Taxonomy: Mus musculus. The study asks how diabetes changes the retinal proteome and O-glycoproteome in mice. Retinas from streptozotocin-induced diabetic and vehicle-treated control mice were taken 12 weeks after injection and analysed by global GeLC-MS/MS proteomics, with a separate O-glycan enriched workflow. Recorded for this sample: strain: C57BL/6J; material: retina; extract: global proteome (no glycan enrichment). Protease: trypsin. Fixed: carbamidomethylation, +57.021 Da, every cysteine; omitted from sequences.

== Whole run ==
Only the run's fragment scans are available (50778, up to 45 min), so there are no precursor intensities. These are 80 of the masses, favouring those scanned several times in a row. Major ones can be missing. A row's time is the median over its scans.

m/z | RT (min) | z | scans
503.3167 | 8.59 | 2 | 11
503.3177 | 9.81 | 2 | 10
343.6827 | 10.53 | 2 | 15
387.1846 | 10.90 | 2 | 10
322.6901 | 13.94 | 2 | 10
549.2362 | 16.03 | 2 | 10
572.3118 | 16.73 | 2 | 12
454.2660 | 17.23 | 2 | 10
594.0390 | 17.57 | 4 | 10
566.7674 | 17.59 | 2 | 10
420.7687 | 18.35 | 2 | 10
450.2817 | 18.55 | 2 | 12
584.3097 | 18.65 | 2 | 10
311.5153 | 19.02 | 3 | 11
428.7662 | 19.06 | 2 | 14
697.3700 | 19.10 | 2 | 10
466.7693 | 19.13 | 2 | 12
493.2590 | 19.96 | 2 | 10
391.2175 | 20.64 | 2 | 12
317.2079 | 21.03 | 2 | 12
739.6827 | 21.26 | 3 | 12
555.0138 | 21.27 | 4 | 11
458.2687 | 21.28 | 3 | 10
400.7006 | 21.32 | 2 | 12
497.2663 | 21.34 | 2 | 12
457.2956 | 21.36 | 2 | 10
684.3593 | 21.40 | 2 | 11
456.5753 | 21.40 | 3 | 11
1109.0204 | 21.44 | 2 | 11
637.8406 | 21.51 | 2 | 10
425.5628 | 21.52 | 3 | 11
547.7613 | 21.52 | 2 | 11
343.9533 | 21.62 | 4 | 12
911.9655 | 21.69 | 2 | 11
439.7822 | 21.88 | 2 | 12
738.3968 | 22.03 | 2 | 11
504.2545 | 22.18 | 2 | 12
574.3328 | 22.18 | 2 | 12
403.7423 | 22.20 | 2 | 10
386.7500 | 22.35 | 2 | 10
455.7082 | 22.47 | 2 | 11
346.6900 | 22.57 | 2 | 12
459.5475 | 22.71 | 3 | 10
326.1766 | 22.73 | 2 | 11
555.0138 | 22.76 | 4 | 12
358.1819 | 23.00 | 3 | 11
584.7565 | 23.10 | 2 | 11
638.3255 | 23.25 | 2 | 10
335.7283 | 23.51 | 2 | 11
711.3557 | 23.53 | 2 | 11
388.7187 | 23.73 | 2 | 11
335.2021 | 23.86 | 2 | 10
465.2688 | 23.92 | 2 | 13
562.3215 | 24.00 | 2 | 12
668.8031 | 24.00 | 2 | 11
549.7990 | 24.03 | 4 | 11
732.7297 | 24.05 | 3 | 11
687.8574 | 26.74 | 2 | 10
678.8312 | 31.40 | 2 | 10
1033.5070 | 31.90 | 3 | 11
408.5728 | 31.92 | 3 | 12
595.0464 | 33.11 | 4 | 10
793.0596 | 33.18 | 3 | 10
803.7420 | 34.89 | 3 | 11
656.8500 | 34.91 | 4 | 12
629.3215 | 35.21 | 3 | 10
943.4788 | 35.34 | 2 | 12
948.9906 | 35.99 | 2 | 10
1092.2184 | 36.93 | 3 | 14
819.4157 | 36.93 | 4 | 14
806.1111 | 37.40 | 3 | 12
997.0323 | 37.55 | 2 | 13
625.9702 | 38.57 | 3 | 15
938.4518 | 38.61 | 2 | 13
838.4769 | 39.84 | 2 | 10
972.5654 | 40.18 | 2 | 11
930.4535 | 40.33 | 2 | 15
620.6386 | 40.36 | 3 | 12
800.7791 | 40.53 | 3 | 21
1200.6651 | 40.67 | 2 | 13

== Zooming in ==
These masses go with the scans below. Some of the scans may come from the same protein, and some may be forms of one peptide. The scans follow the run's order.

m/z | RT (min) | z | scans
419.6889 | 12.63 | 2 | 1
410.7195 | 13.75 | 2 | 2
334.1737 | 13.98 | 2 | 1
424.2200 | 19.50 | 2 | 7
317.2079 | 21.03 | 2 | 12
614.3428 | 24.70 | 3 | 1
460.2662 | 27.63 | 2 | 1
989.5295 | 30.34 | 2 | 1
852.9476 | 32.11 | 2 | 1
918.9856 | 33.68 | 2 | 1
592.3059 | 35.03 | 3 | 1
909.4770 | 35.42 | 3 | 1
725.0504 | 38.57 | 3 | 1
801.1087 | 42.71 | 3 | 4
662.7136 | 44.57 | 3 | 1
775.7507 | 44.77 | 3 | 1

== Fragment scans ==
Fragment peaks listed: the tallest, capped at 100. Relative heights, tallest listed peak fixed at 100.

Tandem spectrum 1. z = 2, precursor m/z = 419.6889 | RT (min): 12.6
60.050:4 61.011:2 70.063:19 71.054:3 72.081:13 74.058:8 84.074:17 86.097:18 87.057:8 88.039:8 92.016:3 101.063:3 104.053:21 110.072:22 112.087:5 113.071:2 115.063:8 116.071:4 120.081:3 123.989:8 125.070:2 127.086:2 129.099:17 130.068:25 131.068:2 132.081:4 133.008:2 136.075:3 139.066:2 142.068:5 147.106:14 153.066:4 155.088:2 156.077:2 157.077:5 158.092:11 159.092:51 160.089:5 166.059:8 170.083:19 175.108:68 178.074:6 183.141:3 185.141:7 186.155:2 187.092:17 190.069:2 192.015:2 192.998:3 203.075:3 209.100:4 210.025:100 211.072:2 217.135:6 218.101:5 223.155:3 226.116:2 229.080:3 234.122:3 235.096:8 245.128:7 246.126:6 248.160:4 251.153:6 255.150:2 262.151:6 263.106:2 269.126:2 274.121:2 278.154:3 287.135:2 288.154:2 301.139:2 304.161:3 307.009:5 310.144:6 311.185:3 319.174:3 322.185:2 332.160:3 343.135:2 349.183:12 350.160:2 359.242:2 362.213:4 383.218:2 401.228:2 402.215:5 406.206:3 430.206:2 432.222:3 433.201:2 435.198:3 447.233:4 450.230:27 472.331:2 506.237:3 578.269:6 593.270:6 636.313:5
Peak labels: none
Peptide call: unidentified

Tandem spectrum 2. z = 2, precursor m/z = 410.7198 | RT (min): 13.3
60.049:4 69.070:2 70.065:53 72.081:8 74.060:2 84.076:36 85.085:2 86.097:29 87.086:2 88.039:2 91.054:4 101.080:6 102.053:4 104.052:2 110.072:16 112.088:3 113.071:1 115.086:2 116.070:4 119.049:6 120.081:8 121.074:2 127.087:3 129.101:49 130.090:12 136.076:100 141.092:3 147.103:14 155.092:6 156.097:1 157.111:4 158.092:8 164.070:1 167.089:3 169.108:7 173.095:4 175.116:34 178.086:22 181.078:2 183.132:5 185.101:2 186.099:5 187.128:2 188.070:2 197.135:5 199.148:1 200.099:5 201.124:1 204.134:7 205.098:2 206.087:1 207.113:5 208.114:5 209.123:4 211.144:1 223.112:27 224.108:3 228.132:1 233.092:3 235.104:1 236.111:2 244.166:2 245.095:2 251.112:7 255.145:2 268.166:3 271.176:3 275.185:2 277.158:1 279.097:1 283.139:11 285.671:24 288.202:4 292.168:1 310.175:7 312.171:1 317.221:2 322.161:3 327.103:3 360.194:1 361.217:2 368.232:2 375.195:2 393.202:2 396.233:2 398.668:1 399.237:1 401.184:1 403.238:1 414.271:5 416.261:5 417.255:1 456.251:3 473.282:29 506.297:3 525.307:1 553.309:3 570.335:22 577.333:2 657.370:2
Peak labels: 136.076 immonium Y | 70.065 immonium P | 175.116 y1 | 473.282 y4 | 86.097 immonium L/I | 285.671 y5(2+) | 570.335 y5 | 283.139 int. PGQ | 158.092 y1-NH3 | 416.261 y3 | 288.202 y2 | 112.088 immonium R-NH3 | 271.176 y2-NH3 | 233.092 b2-H2O | 553.309 y5-NH3 | 456.251 y4-NH3 | 657.370 y6 | 277.158 y5-NH3(2+) | 399.237 y3-NH3
Peptide call: YSPGQLR, probability 0.99

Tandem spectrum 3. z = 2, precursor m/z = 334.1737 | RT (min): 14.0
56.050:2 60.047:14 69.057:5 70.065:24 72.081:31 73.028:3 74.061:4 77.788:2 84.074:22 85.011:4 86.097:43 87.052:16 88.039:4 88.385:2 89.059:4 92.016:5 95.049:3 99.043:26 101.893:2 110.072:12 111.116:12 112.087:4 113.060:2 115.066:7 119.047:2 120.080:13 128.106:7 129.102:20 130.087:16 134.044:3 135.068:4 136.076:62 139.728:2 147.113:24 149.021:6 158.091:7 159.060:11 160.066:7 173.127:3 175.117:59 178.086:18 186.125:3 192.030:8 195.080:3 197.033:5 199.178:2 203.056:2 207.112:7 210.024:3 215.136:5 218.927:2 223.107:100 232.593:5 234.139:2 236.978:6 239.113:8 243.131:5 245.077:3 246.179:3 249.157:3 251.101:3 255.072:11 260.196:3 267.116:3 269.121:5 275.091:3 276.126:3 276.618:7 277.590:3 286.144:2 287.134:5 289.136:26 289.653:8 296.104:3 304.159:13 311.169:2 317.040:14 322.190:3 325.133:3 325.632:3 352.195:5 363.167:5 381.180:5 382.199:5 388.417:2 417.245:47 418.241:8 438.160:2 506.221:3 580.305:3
Peak labels: none
Peptide call: none found

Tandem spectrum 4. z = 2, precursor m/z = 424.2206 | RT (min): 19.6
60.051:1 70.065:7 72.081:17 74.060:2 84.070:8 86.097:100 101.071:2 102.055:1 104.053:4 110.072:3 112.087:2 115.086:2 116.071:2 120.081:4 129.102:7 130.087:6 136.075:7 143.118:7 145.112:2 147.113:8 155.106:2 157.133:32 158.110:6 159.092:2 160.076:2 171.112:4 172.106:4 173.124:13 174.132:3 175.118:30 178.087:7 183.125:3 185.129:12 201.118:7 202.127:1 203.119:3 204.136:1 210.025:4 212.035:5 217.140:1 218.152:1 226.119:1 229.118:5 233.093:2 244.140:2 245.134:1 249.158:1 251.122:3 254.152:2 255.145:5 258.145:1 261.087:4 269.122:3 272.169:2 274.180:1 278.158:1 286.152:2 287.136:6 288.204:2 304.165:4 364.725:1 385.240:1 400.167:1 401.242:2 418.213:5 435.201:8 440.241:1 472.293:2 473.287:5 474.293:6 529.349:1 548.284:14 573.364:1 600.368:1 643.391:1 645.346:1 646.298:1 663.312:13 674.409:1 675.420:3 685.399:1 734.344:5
Peak labels: 86.097 immonium L/I | 157.133 a2 | 175.118 y1 | 548.284 y4 | 663.312 y5 | 185.129 b2 | 435.201 y3 | 287.136 y2-NH3 | 734.344 y6 | 229.118 int. DL | 104.053 immonium M | 112.087 immonium R-NH3 | 286.152 y2-H2O | 102.055 immonium E
Peptide call: LADLMER, probability 0.99

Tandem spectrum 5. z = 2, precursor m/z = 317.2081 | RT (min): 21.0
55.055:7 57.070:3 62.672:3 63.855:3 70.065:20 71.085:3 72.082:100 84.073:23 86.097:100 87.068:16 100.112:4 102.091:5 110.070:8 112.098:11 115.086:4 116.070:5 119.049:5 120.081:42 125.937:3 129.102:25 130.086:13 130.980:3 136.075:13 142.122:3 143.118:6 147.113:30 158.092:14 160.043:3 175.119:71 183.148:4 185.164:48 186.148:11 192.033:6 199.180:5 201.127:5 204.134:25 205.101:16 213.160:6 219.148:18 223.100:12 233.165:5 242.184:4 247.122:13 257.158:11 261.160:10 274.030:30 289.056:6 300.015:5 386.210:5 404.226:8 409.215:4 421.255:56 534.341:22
Peak labels: none
Peptide call: unassigned

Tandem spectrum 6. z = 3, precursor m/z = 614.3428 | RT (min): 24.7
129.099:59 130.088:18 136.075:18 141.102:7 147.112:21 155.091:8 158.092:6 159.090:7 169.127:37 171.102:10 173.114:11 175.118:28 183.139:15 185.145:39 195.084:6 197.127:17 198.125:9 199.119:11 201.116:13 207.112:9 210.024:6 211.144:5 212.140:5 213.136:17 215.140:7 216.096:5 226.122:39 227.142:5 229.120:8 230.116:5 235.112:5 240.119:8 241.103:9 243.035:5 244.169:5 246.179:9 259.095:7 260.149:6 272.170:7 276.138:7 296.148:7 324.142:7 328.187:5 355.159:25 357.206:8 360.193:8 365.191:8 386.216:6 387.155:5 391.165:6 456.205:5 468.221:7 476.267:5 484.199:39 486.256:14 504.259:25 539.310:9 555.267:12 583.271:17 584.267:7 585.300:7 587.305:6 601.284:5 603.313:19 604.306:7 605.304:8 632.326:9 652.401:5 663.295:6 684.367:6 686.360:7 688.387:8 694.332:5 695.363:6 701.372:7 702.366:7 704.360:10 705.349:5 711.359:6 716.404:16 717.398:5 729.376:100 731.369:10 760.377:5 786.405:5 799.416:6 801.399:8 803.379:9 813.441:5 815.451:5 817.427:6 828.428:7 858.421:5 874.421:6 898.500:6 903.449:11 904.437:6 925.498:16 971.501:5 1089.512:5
Peak labels: 729.376 y6 | 484.199 int. PQEE | 504.259 y4 | 355.159 int. PQE | 147.112 y1 | 603.313 b5 | 130.088 y1-NH3 | 583.271 int. PQEEV | 716.404 b6 | 925.498 y8 | 486.256 y4-H2O | 246.179 y2 | 632.326 y5 | 365.191 y6(2+) | 360.193 b3 | 585.300 b5-H2O | 898.500 b8-H2O | 391.165 int. M[+15.9949]KD | 711.359 y6-H2O | 652.401 b6-CH4SO | 328.187 int. DIV
Peptide call: VLM[+15.9949]KDIVTPVPQEEVK, probability 0.99

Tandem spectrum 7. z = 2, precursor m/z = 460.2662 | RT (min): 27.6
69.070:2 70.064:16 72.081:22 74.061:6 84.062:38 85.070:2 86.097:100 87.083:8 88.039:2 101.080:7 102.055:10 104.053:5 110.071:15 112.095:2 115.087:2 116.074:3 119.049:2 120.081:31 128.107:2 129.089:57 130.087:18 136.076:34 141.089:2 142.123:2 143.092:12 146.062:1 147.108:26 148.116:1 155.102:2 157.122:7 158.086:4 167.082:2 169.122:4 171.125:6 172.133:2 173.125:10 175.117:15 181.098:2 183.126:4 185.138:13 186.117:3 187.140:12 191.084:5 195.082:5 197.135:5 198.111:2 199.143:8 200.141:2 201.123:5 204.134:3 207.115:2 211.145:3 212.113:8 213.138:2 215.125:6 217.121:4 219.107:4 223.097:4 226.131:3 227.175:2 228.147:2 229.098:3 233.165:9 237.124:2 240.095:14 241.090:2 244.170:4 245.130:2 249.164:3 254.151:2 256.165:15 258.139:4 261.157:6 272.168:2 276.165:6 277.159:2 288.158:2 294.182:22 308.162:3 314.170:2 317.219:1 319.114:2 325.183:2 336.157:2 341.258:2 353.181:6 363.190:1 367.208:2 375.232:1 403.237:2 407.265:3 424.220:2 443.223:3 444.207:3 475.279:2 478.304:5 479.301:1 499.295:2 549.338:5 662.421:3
Peak labels: 86.097 immonium L/I | 120.081 immonium F | 294.182 y2 | 130.087 y1-NH3 | 256.165 int. LAA | 240.095 b2-H2O | 102.055 a1 | 353.181 b3-H2O | 549.338 y5 | 478.304 y4 | 407.265 y3 | 662.421 y6 | 424.220 b4-H2O | 277.159 y2-NH3 | 403.237 int. AAIF
Peptide call: EQLAAIFK, probability 0.85 or another sequence or form, probability 0.15

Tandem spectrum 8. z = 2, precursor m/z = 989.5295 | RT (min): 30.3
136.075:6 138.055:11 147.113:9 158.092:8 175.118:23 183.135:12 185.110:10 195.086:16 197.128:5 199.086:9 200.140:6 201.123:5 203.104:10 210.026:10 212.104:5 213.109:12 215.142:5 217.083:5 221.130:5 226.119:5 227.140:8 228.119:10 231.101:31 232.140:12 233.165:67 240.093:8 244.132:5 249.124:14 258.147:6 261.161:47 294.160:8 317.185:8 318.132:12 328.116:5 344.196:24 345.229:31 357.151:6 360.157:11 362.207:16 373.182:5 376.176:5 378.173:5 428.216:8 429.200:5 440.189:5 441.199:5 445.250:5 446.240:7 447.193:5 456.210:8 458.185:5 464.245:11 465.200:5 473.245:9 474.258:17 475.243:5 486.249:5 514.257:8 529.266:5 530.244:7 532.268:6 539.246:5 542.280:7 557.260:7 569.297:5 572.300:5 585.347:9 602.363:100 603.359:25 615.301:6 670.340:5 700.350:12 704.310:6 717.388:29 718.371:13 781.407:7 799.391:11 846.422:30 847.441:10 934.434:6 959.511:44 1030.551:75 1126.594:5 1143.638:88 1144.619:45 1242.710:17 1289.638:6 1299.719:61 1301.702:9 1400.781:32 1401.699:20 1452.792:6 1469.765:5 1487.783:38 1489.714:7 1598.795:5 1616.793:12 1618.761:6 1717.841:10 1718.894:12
Peak labels: 602.363 y5 | 1143.638 y10 | 1030.551 y9 | 233.165 a2 | 1299.719 y12 | 261.161 b2 | 959.511 y8 | 1487.783 y14 | 1400.781 y13 | 345.229 y3 | 846.422 y7 | 717.388 y6 | 344.196 b3-H2O | 175.118 y1 | 1242.710 y11 | 474.258 y4 | 362.207 b3 | 249.124 int. FT | 1616.793 b15-NH3 | 232.140 y2 | 700.350 y6-NH3 | 473.245 b4-H2O | 158.092 y1-NH3 | 217.083 int. ES | 465.200 int. FTES | 429.200 int. ALED | 221.130 int. FT-CO | 1126.594 y10-NH3
Peptide call: LFTESTGVLALEDKELGR, probability 0.99

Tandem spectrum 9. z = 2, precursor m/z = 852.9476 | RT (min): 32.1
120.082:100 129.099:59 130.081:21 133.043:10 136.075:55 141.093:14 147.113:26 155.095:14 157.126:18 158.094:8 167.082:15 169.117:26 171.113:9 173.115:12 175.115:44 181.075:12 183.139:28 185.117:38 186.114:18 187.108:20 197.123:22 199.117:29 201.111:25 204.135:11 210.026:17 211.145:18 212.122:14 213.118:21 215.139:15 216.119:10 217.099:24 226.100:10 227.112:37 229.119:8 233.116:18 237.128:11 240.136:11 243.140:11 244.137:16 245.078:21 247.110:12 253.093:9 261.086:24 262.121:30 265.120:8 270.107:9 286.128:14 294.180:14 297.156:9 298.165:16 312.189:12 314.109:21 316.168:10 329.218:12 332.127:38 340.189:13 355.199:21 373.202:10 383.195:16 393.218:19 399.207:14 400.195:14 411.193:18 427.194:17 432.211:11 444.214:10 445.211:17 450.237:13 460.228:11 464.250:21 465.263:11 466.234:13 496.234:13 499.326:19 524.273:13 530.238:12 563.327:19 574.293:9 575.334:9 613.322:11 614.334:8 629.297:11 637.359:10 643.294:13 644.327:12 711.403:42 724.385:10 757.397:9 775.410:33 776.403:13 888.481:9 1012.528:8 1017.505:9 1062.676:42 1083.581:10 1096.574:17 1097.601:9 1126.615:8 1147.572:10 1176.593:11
Peak labels: 711.403 y7-CH4SO | 332.127 b3 | 775.410 y7 | 147.113 y1 | 261.086 b2 | 563.327 y5 | 393.218 y3 | 499.326 y5-CH4SO | 445.211 b4 | 427.194 b4-H2O | 329.218 y3-CH4SO | 757.397 y7-H2O | 888.481 y8
Peptide call: EMALLATSLPDGIM[+15.9949]VK, probability 0.90

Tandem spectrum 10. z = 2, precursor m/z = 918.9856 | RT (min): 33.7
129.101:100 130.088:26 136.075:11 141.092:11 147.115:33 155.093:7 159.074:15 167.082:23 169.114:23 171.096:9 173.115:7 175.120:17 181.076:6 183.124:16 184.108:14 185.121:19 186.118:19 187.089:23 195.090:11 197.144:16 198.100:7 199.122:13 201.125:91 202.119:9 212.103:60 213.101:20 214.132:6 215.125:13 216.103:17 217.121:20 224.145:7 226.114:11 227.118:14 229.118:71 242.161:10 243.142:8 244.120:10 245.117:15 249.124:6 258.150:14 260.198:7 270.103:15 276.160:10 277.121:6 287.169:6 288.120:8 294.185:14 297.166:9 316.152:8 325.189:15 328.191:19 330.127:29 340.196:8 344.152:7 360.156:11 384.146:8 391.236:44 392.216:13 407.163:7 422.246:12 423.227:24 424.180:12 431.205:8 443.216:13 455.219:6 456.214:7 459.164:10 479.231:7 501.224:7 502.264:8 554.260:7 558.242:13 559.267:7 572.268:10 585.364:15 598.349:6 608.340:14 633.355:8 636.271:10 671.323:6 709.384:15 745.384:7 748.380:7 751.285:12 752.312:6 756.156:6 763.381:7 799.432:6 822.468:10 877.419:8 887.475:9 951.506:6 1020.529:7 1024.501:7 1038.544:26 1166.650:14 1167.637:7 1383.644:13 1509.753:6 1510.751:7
Peak labels: 129.101 y1-H2O | 201.125 a2 | 229.118 b2 | 147.115 y1 | 1038.544 y9 | 130.088 y1-NH3 | 423.227 y3 | 328.191 b3 | 709.384 y6 | 608.340 y5 | 1166.650 y10 | 558.242 b5 | 443.216 b4 | 276.160 y2 | 822.468 y7 | 1020.529 y9-H2O | 1510.751 y13 isotope | 1509.753 y13 | 671.323 b6 | 951.506 y8 | 287.169 int. TGK | 799.432 b7
Peptide call: DLVDDLKSELTGKFEK, probability 0.99

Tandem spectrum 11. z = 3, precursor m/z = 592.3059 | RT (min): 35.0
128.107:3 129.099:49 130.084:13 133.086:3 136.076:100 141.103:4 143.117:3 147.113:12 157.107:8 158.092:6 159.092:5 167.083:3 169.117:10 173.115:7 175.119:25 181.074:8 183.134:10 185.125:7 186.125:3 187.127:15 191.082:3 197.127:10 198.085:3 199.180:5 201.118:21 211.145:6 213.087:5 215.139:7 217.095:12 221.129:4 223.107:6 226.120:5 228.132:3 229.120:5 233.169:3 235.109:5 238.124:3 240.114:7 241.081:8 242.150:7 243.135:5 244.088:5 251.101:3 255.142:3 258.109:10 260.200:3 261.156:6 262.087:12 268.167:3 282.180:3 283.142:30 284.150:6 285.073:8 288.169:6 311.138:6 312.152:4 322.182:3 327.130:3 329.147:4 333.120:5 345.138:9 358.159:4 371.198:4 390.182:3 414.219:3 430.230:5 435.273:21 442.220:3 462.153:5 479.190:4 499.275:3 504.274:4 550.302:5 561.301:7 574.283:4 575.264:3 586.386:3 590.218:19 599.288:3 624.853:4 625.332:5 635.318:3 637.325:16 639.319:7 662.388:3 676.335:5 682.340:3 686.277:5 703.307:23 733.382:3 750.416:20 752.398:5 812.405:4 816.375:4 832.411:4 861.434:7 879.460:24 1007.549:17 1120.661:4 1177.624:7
Peak labels: 136.076 immonium Y | 283.142 a2 | 175.119 y1 | 879.460 y7 | 435.273 y3 | 750.416 y6 | 1007.549 y8 | 637.325 y5 | 345.138 int. TDAG | 157.107 y1-H2O | 861.434 y7-H2O | 242.150 int. AGL | 311.138 b2 | 158.092 y1-NH3 | 550.302 y4 | 624.853 y11(2+) | 504.274 y8(2+) | 733.382 y6-NH3
Peptide call: YFTDAGLKELSDFLR, probability 0.99

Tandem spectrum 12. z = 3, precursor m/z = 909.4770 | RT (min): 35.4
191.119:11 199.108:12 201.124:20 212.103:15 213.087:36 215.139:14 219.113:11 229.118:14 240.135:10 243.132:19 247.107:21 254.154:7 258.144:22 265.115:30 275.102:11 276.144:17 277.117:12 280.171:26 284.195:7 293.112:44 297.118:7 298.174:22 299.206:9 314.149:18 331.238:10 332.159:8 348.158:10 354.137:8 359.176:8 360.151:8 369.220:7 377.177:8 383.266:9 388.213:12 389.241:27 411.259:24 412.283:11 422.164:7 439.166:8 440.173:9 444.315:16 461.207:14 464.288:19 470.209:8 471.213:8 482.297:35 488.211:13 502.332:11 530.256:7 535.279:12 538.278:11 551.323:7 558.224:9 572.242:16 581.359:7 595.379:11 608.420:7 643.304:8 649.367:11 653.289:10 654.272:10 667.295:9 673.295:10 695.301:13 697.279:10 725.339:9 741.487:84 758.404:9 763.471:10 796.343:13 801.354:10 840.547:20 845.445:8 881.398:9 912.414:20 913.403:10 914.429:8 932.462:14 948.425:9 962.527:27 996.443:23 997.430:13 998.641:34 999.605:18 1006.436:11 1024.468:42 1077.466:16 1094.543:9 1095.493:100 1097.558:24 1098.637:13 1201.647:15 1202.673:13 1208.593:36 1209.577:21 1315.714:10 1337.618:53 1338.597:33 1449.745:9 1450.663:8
Peak labels: 1095.493 b10 | 741.487 y7 | 1337.618 b12 | 1024.468 b9 | 1208.593 b11 | 482.297 int. PTVLA | 998.641 y10 | 411.259 int. PTVL | 298.174 int. VPT | 258.144 int. VSA | 840.547 y8 | 1077.466 b10-H2O | 444.315 y4 | 695.301 b6 | 796.343 b7 | 1006.436 b9-H2O | 595.379 int. PTVLAI | 240.135 int. VSA-H2O | 331.238 y3 | 348.158 b6(2+) | 284.195 int. VLA
Peptide call: VDIDDHTDLAIEYEVSAVPTVLAIK, probability 0.90

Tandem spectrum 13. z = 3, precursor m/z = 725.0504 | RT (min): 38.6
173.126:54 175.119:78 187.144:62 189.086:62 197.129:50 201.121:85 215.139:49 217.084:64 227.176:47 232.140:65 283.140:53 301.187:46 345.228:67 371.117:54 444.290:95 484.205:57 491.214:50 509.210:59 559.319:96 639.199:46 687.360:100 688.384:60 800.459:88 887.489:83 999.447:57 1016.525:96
Peak labels: 1016.525 y9 | 559.319 y5 | 444.290 y4 | 800.459 y7 | 887.489 y8 | 175.119 y1 | 345.228 y3 | 232.140 y2 | 217.084 b2 | 187.144 int. LT-CO | 189.086 a2 | 484.205 b5-H2O | 371.117 b4-H2O | 197.129 int. LT-H2O | 215.139 int. LT | 227.176 int. LI
Peptide call: SEGDLILTLSQESLQDVLGR, probability 0.90

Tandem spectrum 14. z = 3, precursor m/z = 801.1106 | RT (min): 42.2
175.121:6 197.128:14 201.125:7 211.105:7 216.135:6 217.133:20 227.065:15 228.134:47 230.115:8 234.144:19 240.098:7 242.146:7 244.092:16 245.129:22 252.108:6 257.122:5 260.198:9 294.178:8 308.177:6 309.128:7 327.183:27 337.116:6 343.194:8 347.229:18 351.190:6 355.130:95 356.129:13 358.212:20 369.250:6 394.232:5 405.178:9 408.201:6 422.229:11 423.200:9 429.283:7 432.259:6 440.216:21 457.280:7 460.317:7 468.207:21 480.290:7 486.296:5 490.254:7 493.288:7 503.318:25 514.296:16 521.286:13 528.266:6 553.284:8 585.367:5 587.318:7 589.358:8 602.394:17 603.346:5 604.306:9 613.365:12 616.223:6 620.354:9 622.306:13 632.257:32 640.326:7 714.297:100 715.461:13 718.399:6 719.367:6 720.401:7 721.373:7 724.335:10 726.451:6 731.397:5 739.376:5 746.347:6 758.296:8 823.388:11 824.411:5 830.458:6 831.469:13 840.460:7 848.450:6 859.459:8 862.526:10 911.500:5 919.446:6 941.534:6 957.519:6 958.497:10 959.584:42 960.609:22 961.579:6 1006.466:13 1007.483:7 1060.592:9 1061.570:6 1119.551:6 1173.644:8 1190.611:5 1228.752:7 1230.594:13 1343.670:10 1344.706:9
Peak labels: 355.130 b3 | 959.584 y9 | 503.318 y5 | 468.207 b4 | 440.216 a4 | 358.212 int. PFL | 234.144 y2 | 347.229 y3 | 602.394 y6 | 227.065 b2 | 1230.594 b11 | 715.461 y7 | 613.365 int. PFLVGV | 823.388 b7 | 1343.670 b12 | 724.335 b6 | 862.526 y8 | 309.128 int. NHG | 1228.752 y12 | 457.280 int. LVPF | 337.116 b3-H2O | 369.250 int. LVGV | 216.135 y2-H2O | 408.201 int. VNHG | 585.367 y6-NH3 | 486.296 y5-NH3
Peptide call: [-17.0265]-QDQIQQVVNHGLVPFLVGVLSK, probability 0.99

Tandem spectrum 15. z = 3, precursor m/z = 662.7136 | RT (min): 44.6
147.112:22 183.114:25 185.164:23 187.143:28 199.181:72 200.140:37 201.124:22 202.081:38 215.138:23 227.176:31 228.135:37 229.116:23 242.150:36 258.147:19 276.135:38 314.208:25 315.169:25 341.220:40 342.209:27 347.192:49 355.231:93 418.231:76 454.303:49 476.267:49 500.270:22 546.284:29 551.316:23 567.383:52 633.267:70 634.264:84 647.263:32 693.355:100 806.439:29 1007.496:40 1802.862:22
Peak labels: 693.355 y6 | 355.231 b3 | 418.231 y4 | 199.181 a2 | 567.383 b5 | 454.303 b4 | 347.192 y3 | 341.220 int. IQV | 1007.496 y9 | 276.135 int. FQ | 202.081 int. SN | 200.140 int. QV-CO | 228.135 int. QV | 242.150 int. IQ | 227.176 b2 | 546.284 y5 | 806.439 y7 | 183.114 int. IS-H2O | 229.116 int. LD | 201.124 int. IS | 147.112 y1 | 258.147 y2-H2O
Peptide call: IIQVILDAISNIFQAAEK, probability 0.99

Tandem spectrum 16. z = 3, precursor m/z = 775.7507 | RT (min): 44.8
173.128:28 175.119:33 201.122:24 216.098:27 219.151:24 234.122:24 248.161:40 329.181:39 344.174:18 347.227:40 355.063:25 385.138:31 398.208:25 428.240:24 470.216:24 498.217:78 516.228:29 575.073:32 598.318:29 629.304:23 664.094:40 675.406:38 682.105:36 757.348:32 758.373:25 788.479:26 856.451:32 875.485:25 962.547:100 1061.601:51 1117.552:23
Peak labels: 962.547 y9 | 498.217 b5-H2O | 1061.601 y10 | 347.227 y3 | 248.161 y2 | 329.181 int. INT | 675.406 y6 | 856.451 b9 | 385.138 b4-H2O | 516.228 b5 | 173.128 int. SI-CO | 216.098 int. NT | 788.479 y7 | 201.122 int. SI | 1117.552 b11 | 629.304 b6
Peptide call: N[+0.9840]GETLLGAVNFFVSSINTLVTK, probability 0.90

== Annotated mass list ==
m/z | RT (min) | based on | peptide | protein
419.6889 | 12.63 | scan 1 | unassigned | -
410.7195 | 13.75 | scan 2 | YSPGQLR | Mxra7
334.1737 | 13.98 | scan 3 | unassigned | -
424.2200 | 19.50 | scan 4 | LADLMER | Aldh1a1 (or a close relative)
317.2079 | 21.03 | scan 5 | unassigned | -
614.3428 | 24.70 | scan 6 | VLM[+15.9949]KDIVTPVPQEEVK | Cadps
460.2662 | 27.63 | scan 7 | EQLAAIFK | Mxra7
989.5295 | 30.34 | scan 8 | LFTESTGVLALEDKELGR | Cadps (or a close relative)
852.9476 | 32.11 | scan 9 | EMALLATSLPDGIM[+15.9949]VK | Ube2o
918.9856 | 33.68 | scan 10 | DLVDDLKSELTGKFEK | Anxa5
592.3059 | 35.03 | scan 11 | YFTDAGLKELSDFLR | Bzw2
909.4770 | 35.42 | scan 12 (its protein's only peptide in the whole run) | VDIDDHTDLAIEYEVSAVPTVLAIK | Txn2 (rests on one peptide)
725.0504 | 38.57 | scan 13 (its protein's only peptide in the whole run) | SEGDLILTLSQESLQDVLGR | Ep400 (rests on one peptide)
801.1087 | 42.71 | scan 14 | [-17.0265]-QDQIQQVVNHGLVPFLVGVLSK | Kpna2
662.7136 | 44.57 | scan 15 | IIQVILDAISNIFQAAEK | Kpna2
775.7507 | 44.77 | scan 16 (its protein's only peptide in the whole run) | N[+0.9840]GETLLGAVNFFVSSINTLVTK | Arfip2 (rests on one peptide)

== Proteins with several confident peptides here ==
- Scans 2 and 7: 2 peptides of Matrix-remodeling-associated protein 7 (Mxra7, Q9CZH7). These scans cover residues 117-123 and 145-152 of its 178 residues.
- Scans 6 and 8: 2 peptides of Calcium-dependent secretion activator 1 (Cadps, Q80TJ1). These scans cover residues 460-477 and 822-837 of its 1355 residues. 1 of the peptides could also come from a close relative.
- Scans 14 and 15: 2 peptides of Importin subunit alpha-1 (Kpna2, P52293). These scans cover residues 367-388 and 436-453 of its 529 residues.